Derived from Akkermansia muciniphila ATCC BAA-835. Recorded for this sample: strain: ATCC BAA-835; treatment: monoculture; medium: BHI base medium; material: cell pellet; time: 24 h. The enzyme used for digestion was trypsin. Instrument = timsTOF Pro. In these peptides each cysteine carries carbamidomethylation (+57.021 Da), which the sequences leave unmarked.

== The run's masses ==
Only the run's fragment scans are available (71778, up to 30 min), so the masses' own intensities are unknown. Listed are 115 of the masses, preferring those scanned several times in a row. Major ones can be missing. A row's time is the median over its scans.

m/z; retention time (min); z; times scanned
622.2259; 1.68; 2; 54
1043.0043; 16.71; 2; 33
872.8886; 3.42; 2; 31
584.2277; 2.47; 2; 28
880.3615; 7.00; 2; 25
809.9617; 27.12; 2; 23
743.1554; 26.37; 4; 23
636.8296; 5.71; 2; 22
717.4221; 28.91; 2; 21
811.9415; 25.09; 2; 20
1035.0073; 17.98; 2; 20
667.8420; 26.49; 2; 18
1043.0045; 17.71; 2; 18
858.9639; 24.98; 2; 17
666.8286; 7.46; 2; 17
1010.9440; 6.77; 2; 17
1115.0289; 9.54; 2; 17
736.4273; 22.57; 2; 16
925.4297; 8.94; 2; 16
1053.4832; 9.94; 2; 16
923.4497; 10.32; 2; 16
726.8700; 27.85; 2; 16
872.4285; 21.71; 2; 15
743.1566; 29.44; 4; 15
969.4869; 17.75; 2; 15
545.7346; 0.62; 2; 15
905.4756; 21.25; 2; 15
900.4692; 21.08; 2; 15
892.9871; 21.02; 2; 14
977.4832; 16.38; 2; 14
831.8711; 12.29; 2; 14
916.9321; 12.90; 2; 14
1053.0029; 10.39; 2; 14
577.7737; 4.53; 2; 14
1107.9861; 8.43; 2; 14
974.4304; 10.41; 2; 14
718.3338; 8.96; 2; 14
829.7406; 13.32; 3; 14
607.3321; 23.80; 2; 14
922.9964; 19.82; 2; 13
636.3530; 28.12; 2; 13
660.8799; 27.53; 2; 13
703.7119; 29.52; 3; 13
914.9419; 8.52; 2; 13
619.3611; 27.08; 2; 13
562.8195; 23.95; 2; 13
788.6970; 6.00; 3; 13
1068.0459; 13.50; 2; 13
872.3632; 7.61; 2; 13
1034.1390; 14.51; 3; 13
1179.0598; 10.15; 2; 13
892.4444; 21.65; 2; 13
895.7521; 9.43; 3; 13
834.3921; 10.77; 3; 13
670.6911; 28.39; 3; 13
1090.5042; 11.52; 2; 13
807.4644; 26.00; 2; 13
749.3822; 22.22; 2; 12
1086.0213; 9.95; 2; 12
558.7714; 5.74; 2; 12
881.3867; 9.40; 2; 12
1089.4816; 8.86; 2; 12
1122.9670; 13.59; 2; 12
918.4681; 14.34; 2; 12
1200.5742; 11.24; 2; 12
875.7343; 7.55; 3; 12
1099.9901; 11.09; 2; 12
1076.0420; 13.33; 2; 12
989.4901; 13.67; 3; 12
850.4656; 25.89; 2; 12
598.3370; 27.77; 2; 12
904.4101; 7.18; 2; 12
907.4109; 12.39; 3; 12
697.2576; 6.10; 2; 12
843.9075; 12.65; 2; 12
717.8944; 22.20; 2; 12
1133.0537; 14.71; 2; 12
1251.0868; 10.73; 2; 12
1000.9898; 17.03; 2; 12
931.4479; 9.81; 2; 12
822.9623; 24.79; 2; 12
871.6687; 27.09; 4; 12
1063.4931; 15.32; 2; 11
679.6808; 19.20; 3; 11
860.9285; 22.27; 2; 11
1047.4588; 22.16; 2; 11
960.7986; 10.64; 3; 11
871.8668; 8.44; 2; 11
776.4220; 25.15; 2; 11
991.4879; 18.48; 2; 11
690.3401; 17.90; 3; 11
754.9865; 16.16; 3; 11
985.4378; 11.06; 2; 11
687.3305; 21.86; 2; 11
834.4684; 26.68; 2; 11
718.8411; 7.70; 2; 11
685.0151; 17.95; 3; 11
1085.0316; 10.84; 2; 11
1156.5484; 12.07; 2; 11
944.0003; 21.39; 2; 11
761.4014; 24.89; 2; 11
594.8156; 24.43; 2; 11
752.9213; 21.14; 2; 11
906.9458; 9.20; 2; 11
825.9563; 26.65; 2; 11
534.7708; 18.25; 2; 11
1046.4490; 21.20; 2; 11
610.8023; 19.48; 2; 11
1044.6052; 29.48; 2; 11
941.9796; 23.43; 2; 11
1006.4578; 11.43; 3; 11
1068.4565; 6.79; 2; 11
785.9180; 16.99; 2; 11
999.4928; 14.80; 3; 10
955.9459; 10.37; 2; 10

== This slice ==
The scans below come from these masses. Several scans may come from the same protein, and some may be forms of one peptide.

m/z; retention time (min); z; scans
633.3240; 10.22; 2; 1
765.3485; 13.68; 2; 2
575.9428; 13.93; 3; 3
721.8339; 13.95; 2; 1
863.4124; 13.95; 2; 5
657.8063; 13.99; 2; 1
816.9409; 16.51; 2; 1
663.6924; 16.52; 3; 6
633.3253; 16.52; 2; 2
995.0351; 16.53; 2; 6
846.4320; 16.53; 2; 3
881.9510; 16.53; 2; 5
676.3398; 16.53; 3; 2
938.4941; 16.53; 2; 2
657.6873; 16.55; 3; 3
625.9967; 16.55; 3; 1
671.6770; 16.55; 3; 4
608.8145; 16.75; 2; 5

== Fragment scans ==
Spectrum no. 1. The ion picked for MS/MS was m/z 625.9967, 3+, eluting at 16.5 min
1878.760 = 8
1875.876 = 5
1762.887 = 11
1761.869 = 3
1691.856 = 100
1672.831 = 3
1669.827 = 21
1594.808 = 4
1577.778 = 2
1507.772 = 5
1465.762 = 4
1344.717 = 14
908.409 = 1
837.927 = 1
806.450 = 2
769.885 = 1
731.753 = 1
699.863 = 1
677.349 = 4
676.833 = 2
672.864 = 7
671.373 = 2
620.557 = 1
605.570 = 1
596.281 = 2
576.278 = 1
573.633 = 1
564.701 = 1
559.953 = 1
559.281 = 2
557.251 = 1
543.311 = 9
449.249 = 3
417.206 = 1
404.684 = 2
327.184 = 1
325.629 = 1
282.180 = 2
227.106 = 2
Suggested sequence: IAPEISGHDATLQPAIDK
Match confidence: strong
Lower-ranked matches: none
Source protein: Enolase (eno, A0AAX0WI26)
Interpreted peaks: 1691.86 [y16], 1762.89 [y17], 543.31 [y5], 1594.81 [y15], 1465.76 [y14], 671.37 [y6], 1577.78 [y15-NH3], 282.18 [b3], 327.18 [y6-H2O 2+], 837.93 [y16-NH3 2+]

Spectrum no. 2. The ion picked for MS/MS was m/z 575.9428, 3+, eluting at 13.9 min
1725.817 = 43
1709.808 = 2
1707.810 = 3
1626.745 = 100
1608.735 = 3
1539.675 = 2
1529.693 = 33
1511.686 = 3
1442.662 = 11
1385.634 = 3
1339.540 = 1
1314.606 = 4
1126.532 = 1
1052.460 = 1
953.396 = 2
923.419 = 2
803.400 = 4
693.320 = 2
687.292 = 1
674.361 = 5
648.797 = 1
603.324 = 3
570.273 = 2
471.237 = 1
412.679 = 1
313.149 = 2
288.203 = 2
Suggested sequence: VPSGASTGEHEAWELR
Match confidence: very strong
Lower-ranked matches: none
Source protein: Enolase (eno, A0AAX0WI26)
Interpreted peaks: 1626.75 [y15], 1725.82 [precursor], 1529.69 [y14], 1442.66 [y13], 674.36 [y5], 1314.61 [y11], 803.40 [y6], 1385.63 [y12], 1608.74 [y15-H2O], 1511.69 [y14-H2O], 603.32 [y4], 288.20 [y2], 313.15 [int. PSGA], 570.27 [precursor-NH3 3+], 693.32 [y12 2+], 923.42 [b10], 1052.46 [b11], 1126.53 [y9], 648.80 [y11-H2O 2+]

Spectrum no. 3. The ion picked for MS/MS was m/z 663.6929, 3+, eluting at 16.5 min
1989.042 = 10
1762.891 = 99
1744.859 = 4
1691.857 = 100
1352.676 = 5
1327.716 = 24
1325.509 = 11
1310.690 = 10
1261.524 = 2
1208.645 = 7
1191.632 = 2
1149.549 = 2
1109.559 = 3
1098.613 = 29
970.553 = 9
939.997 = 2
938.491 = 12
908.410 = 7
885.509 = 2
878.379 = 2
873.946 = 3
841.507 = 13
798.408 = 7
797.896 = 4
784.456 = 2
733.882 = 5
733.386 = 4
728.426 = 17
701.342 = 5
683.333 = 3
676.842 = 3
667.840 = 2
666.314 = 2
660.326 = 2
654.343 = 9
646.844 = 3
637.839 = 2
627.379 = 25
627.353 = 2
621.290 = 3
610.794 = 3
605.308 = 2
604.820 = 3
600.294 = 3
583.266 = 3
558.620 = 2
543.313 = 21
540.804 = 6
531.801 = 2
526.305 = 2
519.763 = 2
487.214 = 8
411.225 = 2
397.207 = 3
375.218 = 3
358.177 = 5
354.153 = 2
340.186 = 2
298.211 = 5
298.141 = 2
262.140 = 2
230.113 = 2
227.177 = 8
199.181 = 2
Against scan 1, the neutral mass is about 113.09 Da heavier. The peaks in common include scan 1's y5, y16 and y17. Shifted by that mass: that scan's y6 to 784.46 (y7 here).
Suggested sequence: IIAPEISGHDATLQPAIDK
Match confidence: very strong
Lower-ranked matches: none
Source protein: Enolase (eno, A0AAX0WI26)
Interpreted peaks: 1691.86 [y16], 1762.89 [y17], 543.31 [y5], 938.49 [y18 2+], 654.34 [y6-NH3], 227.18 [b2], 1352.68 [y13], 298.21 [b3], 733.88 [y14 2+ iso1], 733.39 [y14 2+], 797.90 [y15 2+], 604.82 [y11 2+], 397.21 [int. PAID], 375.22 [y3], 676.84 [y13 2+], 885.51 [y8], 340.19 [int. PEI], 667.84 [y13-H2O 2+], 411.23 [int. IAPE], 784.46 [y7], 262.14 [y2], 298.14 [int. APE], 199.18 [a2]

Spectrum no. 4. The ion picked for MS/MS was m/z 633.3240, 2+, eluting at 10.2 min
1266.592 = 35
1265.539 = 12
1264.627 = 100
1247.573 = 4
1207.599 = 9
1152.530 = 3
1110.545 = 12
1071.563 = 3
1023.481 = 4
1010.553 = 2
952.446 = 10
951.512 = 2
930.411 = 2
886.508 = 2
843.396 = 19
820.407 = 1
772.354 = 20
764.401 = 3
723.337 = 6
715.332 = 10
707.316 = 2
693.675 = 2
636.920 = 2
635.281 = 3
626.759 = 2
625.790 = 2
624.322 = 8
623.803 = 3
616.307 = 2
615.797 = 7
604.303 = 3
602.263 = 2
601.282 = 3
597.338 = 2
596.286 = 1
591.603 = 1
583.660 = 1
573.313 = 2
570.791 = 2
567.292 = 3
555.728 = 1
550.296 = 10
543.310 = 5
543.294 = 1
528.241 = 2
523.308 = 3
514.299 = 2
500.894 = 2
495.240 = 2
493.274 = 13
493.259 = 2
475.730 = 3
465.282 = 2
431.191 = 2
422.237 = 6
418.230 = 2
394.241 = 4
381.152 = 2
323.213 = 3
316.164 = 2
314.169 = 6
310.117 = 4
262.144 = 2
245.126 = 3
Suggested sequence: GHDATLQPAIDK
Match confidence: weak
Lower-ranked matches: none
Source protein: Enolase (eno, A0AAX0WI26), if the peptide is right
Interpreted peaks: 624.32 [precursor-H2O 2+], 723.34 [b7], 543.31 [y5], 310.12 [b3], 1071.56 [y10], 262.14 [y2], 381.15 [b4], 820.41 [b8]

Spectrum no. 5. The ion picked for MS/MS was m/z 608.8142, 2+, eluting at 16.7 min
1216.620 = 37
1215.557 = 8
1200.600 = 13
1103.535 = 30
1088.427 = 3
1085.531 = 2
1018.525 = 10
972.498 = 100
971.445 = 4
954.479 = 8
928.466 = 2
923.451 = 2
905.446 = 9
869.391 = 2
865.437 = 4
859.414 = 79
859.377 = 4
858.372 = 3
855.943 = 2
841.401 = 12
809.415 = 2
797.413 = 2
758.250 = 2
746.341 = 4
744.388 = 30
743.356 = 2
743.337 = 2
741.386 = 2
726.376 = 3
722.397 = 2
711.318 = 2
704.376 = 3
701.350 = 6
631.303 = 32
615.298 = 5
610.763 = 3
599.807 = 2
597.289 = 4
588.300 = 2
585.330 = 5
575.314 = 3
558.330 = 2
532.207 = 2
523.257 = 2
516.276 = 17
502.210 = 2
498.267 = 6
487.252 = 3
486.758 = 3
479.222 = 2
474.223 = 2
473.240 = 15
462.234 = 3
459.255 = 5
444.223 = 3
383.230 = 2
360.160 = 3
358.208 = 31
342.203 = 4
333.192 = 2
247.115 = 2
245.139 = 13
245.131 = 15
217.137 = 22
Suggested sequence: IMIDLDGTPNK
Match confidence: very strong
Lower-ranked matches: none
Source protein: Enolase (eno, A0AAX0WI26)
Interpreted peaks: 972.50 [y9], 859.41 [b8], 1216.62 [precursor], 631.30 [y6], 358.21 [y3], 744.39 [y7], 1103.54 [y10], 217.14 [a2], 516.28 [y5], 473.24 [b4], 245.13 [b2], 954.48 [y9-H2O], 498.27 [y5-H2O], 701.35 [b6], 459.26 [y4], 342.20 [int. IDL], 726.38 [y7-H2O], 360.16 [int. MID], 599.81 [precursor-H2O 2+], 1085.53 [y10-H2O]

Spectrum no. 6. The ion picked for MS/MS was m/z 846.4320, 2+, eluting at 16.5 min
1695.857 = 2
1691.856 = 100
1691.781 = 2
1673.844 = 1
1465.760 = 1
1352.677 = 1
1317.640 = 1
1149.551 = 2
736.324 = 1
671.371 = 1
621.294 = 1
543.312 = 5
Relative to scan 1, this peptide measures about 184.12 Da lighter. Recurring here: that scan's y5, y6 and y14.
Suggested sequence: PEISGHDATLQPAIDK
Match confidence: strong
Lower-ranked matches: none
Source protein: Enolase (eno, A0AAX0WI26)
Interpreted peaks: 1691.86 [precursor], 543.31 [y5], 1149.55 [b11], 736.32 [b7], 1317.64 [b13], 1352.68 [y13], 621.29 [b6], 671.37 [y6], 1465.76 [y14]

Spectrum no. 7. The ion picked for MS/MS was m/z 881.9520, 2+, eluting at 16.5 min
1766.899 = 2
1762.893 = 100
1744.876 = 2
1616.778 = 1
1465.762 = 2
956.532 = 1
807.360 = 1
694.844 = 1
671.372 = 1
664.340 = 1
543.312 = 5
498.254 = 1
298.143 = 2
Compared with scan 6, this peptide measures about 71.04 Da heavier. The peaks in common include scan 6's y5, y6 and y14. Shifted by that mass: that scan's b7 to 807.36 (b8 here).
Suggested sequence: APEISGHDATLQPAIDK
Match confidence: strong
Lower-ranked matches: none
Source protein: Enolase (eno, A0AAX0WI26)
Interpreted peaks: 1762.89 [precursor], 543.31 [y5], 298.14 [b3], 1465.76 [y14], 807.36 [b8], 694.84 [b14 2+], 498.25 [b5], 671.37 [y6], 956.53 [y9], 1616.78 [b16]

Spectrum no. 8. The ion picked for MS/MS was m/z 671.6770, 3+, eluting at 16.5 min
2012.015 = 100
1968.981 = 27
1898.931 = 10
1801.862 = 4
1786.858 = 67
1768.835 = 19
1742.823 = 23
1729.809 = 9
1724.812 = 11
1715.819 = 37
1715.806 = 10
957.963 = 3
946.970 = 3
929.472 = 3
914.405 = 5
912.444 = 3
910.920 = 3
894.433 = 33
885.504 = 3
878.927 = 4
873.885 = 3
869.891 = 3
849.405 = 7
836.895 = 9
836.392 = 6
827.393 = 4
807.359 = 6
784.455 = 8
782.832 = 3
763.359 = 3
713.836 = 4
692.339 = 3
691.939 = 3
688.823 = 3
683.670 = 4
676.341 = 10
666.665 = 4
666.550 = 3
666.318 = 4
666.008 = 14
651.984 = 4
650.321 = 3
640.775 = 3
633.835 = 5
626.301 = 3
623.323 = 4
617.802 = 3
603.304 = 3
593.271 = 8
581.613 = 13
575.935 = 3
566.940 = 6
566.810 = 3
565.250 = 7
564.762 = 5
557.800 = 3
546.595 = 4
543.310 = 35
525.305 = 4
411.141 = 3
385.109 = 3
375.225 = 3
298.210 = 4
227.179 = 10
Suggested sequence: IIAPEISGHDATLQPAIDK + an aluminium ion in place of three protons (+23.958 Da) (site open)
Match confidence: weak
Lower-ranked matches: none
Source protein: Enolase (eno, A0AAX0WI26), if the peptide is right
Interpreted peaks: 1786.86 [y17], 1715.82 [y16], 543.31 [y5], 1768.84 [y17-H2O], 666.01 [precursor-NH3 3+], 227.18 [b2], 784.46 [y7], 849.41 [y16-H2O 2+], 564.76 [b11 2+], 298.21 [b3], 525.31 [y5-H2O], 885.50 [y8], 688.82 [y13 2+], 375.23 [y3]

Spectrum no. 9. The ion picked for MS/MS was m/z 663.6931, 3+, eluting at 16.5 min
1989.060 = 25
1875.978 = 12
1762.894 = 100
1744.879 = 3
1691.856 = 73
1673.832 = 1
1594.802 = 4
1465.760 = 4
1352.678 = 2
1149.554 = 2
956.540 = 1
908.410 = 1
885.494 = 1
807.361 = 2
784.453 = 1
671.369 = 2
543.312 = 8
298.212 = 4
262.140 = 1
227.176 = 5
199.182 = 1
Same precursor as scan 3 and at about the same time. Recurring here: that scan's b3, y2, y5, y7, y8, y13, y16 and y17.
Suggested sequence: IIAPEISGHDATLQPAIDK
Match confidence: very strong
Lower-ranked matches: none
Source protein: Enolase (eno, A0AAX0WI26)
Interpreted peaks: 1762.89 [y17], 1691.86 [y16], 1989.06 [precursor], 1875.98 [y18], 543.31 [y5], 227.18 [b2], 1465.76 [y14], 1594.80 [y15], 298.21 [b3], 1744.88 [y17-H2O], 671.37 [y6], 1352.68 [y13], 199.18 [a2], 956.54 [y9], 1673.83 [y16-H2O], 784.45 [y7], 262.14 [y2], 885.49 [y8]

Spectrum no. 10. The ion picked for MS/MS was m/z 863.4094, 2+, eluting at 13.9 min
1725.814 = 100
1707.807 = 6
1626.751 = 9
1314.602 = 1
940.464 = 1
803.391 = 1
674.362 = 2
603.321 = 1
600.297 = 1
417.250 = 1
Same neutral mass as scan 2, in a different charge state and at about the same time. The peaks in common include that scan's y4, y5, y6, y11 and y15.
Suggested sequence: VPSGASTGEHEAWELR
Match confidence: strong
Lower-ranked matches: none
Source protein: Enolase (eno, A0AAX0WI26)
Interpreted peaks: 1725.81 [precursor], 1626.75 [y15], 674.36 [y5], 600.30 [b7], 803.39 [y6], 603.32 [y4], 1314.60 [y11], 417.25 [y3], 940.46 [y7]

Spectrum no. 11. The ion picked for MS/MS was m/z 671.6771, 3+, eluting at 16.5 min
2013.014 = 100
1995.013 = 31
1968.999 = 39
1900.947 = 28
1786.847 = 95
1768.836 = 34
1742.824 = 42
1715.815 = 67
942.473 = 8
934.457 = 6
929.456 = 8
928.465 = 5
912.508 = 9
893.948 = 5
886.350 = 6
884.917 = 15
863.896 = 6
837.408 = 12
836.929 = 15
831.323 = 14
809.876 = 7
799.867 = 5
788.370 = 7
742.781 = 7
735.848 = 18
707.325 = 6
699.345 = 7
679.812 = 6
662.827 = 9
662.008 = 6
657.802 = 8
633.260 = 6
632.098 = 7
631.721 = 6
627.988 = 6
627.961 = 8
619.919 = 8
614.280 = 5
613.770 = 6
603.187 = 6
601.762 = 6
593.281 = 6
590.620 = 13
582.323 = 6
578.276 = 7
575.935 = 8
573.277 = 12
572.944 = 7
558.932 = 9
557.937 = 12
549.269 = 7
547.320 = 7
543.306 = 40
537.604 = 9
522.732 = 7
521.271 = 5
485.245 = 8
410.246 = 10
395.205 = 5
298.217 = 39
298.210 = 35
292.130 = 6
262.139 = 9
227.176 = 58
Suggested sequence: unknown

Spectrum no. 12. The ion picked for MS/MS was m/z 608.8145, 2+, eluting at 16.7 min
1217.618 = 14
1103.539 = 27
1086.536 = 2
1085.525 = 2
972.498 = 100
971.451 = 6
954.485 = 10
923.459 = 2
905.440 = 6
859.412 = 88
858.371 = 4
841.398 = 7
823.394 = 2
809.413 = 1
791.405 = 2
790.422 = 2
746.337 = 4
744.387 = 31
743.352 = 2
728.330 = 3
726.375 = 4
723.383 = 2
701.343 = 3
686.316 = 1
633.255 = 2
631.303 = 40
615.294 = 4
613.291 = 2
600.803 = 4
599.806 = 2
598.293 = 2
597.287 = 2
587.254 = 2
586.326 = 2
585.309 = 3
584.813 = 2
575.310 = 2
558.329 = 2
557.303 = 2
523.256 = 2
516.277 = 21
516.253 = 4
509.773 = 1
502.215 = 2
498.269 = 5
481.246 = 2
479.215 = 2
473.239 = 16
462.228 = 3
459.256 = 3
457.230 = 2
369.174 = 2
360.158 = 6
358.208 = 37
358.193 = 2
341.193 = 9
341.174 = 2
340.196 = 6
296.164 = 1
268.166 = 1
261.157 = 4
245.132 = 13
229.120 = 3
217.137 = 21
Same precursor as scan 5 and at about the same time. Recurring here: scan 5's b4, y3, y4, y5, y6, y7, y9 and y10.
Suggested sequence: IMIDLDGTPNK
Match confidence: very strong
Lower-ranked matches: none
Source protein: Enolase (eno, A0AAX0WI26)
Interpreted peaks: 972.50 [y9], 631.30 [y6], 358.21 [y3], 744.39 [y7], 1103.54 [y10], 217.14 [a2], 516.28 [y5], 473.24 [b4], 245.13 [b2], 954.49 [y9-H2O], 360.16 [int. MID], 340.20 [y3-H2O], 498.27 [y5-H2O], 261.16 [y2], 726.38 [y7-H2O], 459.26 [y4], 229.12 [int. ID], 1086.54 [y10-H2O iso1], 613.29 [y6-H2O], 457.23 [int. IDLD], 1085.53 [y10-H2O], 599.81 [precursor-H2O 2+], 586.33 [b5], 558.33 [a5]

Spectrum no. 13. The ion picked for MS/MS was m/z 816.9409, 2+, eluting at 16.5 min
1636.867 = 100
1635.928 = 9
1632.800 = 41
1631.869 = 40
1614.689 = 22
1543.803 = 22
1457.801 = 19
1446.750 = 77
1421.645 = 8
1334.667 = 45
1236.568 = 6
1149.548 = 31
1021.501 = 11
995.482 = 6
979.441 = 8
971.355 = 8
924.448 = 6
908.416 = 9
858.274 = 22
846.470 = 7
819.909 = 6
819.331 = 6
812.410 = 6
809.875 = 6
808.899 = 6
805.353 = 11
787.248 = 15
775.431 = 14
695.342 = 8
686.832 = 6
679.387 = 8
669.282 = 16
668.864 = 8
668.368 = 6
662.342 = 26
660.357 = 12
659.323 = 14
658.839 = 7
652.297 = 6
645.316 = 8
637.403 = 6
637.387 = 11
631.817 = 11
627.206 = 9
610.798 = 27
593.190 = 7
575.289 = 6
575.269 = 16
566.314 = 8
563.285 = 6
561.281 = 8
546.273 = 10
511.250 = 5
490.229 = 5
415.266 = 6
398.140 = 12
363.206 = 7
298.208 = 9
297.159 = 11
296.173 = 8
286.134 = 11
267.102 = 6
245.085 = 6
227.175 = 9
Suggested sequence: no reliable match

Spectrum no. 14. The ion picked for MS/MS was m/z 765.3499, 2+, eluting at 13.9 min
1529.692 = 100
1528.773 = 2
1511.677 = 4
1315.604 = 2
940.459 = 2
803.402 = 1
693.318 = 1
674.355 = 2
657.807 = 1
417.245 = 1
Compared with scan 10, the neutral mass is about 196.12 Da lighter. Recurring here: that scan's y3, y5, y6 and y7.
Suggested sequence: SGASTGEHEAWELR
Match confidence: strong
Lower-ranked matches: none
Source protein: Enolase (eno, A0AAX0WI26)
Interpreted peaks: 1529.69 [precursor], 940.46 [y7], 674.36 [y5], 803.40 [y6], 657.81 [y11 2+], 417.25 [y3], 693.32 [y12 2+]

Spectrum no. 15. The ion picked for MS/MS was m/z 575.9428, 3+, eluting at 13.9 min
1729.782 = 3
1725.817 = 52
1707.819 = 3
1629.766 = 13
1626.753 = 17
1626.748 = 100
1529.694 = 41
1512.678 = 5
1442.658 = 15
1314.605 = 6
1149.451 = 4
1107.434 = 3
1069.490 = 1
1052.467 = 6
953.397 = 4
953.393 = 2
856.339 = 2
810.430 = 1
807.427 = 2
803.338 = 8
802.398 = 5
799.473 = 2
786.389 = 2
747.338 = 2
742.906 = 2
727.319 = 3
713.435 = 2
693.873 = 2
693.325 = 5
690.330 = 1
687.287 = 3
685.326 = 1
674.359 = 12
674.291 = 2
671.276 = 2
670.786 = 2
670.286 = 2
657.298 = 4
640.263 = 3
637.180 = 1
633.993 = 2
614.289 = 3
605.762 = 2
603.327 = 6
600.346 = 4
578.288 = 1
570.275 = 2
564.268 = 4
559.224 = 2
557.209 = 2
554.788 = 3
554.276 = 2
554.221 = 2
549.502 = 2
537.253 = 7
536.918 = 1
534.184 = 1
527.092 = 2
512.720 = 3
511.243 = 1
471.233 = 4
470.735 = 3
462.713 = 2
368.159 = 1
The same precursor as scan 2 and at about the same time. The peaks in common include that scan's b11, y4, y5, y11, y12 2+, y13, y14 and y15.
Suggested sequence: VPSGASTGEHEAWELR
Match confidence: very strong
Lower-ranked matches: none
Source protein: Enolase (eno, A0AAX0WI26)
Interpreted peaks: 1626.75 [y15], 1725.82 [precursor], 1529.69 [y14], 1442.66 [y13], 674.36 [y5], 1052.47 [b11], 1314.61 [y11], 603.33 [y4], 693.33 [y12 2+], 1512.68 [y14-NH3], 470.74 [y7 2+], 614.29 [y10 2+]

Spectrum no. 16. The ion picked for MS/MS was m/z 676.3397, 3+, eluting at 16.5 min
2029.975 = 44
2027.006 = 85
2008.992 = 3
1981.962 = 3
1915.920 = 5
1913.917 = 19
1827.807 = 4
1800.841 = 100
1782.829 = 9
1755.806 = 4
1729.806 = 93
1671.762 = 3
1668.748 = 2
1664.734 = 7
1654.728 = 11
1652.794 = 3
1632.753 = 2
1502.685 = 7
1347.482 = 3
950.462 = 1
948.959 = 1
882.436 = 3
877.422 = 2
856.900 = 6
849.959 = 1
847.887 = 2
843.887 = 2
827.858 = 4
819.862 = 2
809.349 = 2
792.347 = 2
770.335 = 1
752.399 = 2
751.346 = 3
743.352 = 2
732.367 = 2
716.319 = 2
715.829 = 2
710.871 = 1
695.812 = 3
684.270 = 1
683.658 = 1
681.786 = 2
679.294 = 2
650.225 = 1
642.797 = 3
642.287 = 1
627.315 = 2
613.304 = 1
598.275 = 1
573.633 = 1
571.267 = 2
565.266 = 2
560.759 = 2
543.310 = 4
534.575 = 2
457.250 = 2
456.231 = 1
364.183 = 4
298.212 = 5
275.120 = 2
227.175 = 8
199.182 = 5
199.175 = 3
Suggested sequence: no confident match

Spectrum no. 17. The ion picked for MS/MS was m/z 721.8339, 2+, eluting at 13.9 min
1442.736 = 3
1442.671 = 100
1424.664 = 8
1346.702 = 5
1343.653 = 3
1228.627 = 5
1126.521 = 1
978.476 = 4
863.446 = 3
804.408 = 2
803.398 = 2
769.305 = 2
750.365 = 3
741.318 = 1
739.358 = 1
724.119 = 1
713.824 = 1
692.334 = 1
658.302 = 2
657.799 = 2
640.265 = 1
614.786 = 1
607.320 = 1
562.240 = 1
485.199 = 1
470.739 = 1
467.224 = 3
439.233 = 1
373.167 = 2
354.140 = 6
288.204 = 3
Against scan 2, the neutral mass is about 283.15 Da lighter. Shared peaks include scan 2's y2, y6 and y9. Shifted by that mass: scan 2's b10 to 640.27 (b7 here), b11 to 769.31 (b8 here).
Suggested sequence: GASTGEHEAWELR
Match confidence: strong
Lower-ranked matches: none
Source protein: Enolase (eno, A0AAX0WI26)
Interpreted peaks: 288.20 [y2], 658.30 [y11 2+ iso1], 803.40 [y6], 657.80 [y11 2+], 769.31 [b8], 1126.52 [y9], 640.27 [b7], 485.20 [b6-H2O], 470.74 [y7 2+]

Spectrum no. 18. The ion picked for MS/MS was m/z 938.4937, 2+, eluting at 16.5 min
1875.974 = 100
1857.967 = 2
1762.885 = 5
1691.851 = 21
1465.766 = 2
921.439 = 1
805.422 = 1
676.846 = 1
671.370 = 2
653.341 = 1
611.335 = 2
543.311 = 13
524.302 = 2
The same neutral mass as scan 1, at another charge and at about the same time. Recurring here: that scan's y5, y6, y14, y16 and y17.
Suggested sequence: IAPEISGHDATLQPAIDK
Match confidence: strong
Lower-ranked matches: none
Source protein: Enolase (eno, A0AAX0WI26)
Interpreted peaks: 1875.97 [precursor], 1691.85 [y16], 543.31 [y5], 1762.89 [y17], 524.30 [b5], 671.37 [y6], 611.34 [b6], 1465.77 [y14], 805.42 [b8], 676.85 [y13 2+]

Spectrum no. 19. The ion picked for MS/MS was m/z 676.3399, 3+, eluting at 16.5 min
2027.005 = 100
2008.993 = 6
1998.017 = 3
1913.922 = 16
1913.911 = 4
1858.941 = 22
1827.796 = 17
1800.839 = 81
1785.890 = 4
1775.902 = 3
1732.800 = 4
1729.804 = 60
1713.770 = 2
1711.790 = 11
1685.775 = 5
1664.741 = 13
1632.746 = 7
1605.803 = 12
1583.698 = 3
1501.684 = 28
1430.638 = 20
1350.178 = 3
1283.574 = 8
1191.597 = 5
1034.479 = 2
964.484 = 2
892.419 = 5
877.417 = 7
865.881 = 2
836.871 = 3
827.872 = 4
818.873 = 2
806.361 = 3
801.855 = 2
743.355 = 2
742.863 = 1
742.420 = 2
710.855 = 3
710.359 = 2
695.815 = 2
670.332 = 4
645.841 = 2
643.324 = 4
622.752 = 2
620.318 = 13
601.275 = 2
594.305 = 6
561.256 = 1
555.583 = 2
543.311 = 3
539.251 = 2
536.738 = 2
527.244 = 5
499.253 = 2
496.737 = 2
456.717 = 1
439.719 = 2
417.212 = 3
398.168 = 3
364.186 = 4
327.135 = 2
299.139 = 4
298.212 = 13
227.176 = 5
Suggested sequence: no reliable match

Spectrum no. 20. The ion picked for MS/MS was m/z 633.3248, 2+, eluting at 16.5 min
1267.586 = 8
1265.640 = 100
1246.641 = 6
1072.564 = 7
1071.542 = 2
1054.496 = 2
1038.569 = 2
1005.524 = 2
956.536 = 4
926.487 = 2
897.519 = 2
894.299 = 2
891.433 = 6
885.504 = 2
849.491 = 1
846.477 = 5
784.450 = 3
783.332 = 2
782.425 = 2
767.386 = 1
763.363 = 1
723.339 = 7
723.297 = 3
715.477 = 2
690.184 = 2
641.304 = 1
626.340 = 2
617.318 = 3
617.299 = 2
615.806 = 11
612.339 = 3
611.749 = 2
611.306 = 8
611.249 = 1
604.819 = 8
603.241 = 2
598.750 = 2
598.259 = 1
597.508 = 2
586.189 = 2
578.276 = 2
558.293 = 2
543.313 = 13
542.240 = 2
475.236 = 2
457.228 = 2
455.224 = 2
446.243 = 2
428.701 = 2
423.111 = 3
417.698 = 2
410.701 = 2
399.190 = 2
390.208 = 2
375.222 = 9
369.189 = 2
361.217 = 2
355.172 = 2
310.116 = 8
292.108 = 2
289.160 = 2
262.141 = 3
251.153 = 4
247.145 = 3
Against scan 6, the neutral mass is about 426.21 Da lighter. Recurring here: scan 6's y5. Shifted by that mass: scan 6's b7 to 310.12 (b3 here), b11 to 723.34 (b7 here), b13 to 891.43 (b9 here).
Suggested sequence: GHDATLQPAIDK
Match confidence: very strong
Lower-ranked matches: none
Source protein: Enolase (eno, A0AAX0WI26)
Interpreted peaks: 1265.64 [precursor], 543.31 [y5], 375.22 [y3], 310.12 [b3], 604.82 [y11 2+], 723.34 [b7], 891.43 [b9], 956.54 [y9], 784.45 [y7], 262.14 [y2], 885.50 [y8], 292.11 [b3-H2O], 410.70 [b8 2+]

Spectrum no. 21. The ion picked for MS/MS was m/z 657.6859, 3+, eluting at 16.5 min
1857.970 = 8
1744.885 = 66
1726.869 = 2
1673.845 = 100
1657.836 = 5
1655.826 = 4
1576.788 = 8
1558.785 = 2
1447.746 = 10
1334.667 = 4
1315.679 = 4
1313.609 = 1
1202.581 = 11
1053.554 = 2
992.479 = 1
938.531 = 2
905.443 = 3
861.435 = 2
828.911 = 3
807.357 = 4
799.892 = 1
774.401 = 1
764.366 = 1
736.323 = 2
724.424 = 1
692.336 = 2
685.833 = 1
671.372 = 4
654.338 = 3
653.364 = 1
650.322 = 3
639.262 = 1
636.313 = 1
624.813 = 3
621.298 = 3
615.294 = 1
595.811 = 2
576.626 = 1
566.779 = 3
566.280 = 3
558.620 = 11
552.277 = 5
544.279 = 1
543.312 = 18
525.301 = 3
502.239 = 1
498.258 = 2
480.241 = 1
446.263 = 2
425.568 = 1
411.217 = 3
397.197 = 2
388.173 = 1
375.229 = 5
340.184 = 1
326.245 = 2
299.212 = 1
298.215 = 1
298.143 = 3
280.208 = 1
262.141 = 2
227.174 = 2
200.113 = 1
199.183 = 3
Against scan 3, the neutral mass is about 18.02 Da lighter. The peaks in common include that scan's b2, b3, y2 and y5. Moved by the same mass, divided by the ion's charge: that scan's y11 2+ to 595.81, y13 to 1334.67, y16 to 1673.85, y17 to 1744.89.
Suggested sequence: IIAPEISGHDAT(-18.01)LQPAIDK
Match confidence: moderate
Lower-ranked matches: IIAPEISGHD(-18.01)ATLQPAIDK (very weak)
Same sequence; the site is what is uncertain.
Source protein: Enolase (eno, A0AAX0WI26)
Interpreted peaks under the best match: 1673.85 [y16], 1744.89 [y17], 543.31 [y5], 558.62 [y16 3+], 1447.75 [y14], 1576.79 [y15], 1857.97 [y18], 1655.83 [y16-H2O], 1334.67 [y13], 671.37 [y6], 525.30 [y5-H2O], 621.30 [int. PEISGH], 828.91 [y16-NH3 2+], 199.18 [a2], 654.34 [y6-NH3], 1726.87 [y17-H2O], 227.17 [b2], 595.81 [y11 2+], 1053.55 [y10], 262.14 [y2], 446.26 [y4], 938.53 [y9], 1558.79 [y15-H2O], 298.22 [b3], 340.18 [int. PEI], 653.36 [y6-H2O], 724.42 [b7]

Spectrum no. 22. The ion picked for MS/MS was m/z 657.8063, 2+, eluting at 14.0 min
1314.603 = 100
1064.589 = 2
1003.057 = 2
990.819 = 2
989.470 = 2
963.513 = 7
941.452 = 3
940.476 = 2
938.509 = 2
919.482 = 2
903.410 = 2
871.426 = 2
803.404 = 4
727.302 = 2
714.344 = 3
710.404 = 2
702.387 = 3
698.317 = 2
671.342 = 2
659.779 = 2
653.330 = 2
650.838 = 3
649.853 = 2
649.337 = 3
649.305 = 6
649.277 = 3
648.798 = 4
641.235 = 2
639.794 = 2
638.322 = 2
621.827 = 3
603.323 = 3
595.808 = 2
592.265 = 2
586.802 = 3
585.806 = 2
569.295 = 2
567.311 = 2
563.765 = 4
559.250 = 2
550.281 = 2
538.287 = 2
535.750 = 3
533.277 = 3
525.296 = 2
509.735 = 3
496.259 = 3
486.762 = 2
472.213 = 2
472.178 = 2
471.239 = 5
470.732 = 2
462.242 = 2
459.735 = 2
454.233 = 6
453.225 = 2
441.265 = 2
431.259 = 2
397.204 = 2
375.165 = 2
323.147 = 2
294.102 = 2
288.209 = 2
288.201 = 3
Compared with scan 17, the neutral mass is about 128.06 Da lighter. Shared peaks include that scan's y2, y6 and y7 2+.
Suggested sequence: STGEHEAWELR
Match confidence: moderate
Lower-ranked matches: none
Source protein: Enolase (eno, A0AAX0WI26), if the peptide is right
Interpreted peaks: 1314.60 [precursor], 649.31 [precursor-H2O 2+ iso1], 803.40 [y6], 563.77 [y9 2+], 648.80 [precursor-H2O 2+], 288.20 [y2], 603.32 [y4], 470.73 [y7 2+], 940.48 [y7]

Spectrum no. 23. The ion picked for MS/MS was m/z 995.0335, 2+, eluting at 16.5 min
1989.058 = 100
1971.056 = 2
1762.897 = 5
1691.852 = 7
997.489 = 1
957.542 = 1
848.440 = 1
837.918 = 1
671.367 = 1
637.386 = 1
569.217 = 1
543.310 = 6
The same neutral mass as scan 3, in a different charge state and at about the same time. Shared peaks include scan 3's y5, y16 and y17.
Suggested sequence: IIAPEISGHDATLQPAIDK
Match confidence: strong
Lower-ranked matches: none
Source protein: Enolase (eno, A0AAX0WI26)
Interpreted peaks: 1989.06 [precursor], 1691.85 [y16], 543.31 [y5], 1762.90 [y17], 671.37 [y6], 637.39 [b6], 837.92 [y16-NH3 2+]

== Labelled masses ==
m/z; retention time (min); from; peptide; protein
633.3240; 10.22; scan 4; GHDATLQPAIDK (only a guess); eno, if the peptide is right
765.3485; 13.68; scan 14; SGASTGEHEAWELR; eno
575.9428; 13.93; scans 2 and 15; VPSGASTGEHEAWELR; eno
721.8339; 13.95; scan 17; GASTGEHEAWELR; eno
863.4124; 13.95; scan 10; VPSGASTGEHEAWELR; eno
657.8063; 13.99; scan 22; STGEHEAWELR (uncertain); eno, if the peptide is right
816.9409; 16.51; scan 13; unknown; -
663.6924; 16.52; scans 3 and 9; IIAPEISGHDATLQPAIDK; eno
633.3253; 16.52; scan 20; GHDATLQPAIDK; eno
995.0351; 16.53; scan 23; IIAPEISGHDATLQPAIDK; eno
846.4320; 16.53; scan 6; PEISGHDATLQPAIDK; eno
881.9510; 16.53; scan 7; APEISGHDATLQPAIDK; eno
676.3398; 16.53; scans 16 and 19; unknown; -
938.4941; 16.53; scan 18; IAPEISGHDATLQPAIDK; eno
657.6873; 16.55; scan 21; IIAPEISGHDAT(-18.01)LQPAIDK (site uncertain); eno
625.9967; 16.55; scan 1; IAPEISGHDATLQPAIDK; eno
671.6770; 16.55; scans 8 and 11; IIAPEISGHDATLQPAIDK plus an aluminium ion in place of three protons (+23.958 Da), site not determined (only a guess); eno, if the peptide is right
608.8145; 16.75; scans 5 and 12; IMIDLDGTPNK; eno

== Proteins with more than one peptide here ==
- Scans 1, 2, 3, 5, 6, 7, 9, 10, 12, 14, 15, 17, 18, 20, 21 and 23: 9 peptides of Enolase (eno, A0AAX0WI26). These scans cover residues 39-54 and 76-105 of its 429 residues. Scans 4, 8 and 22 may belong here too.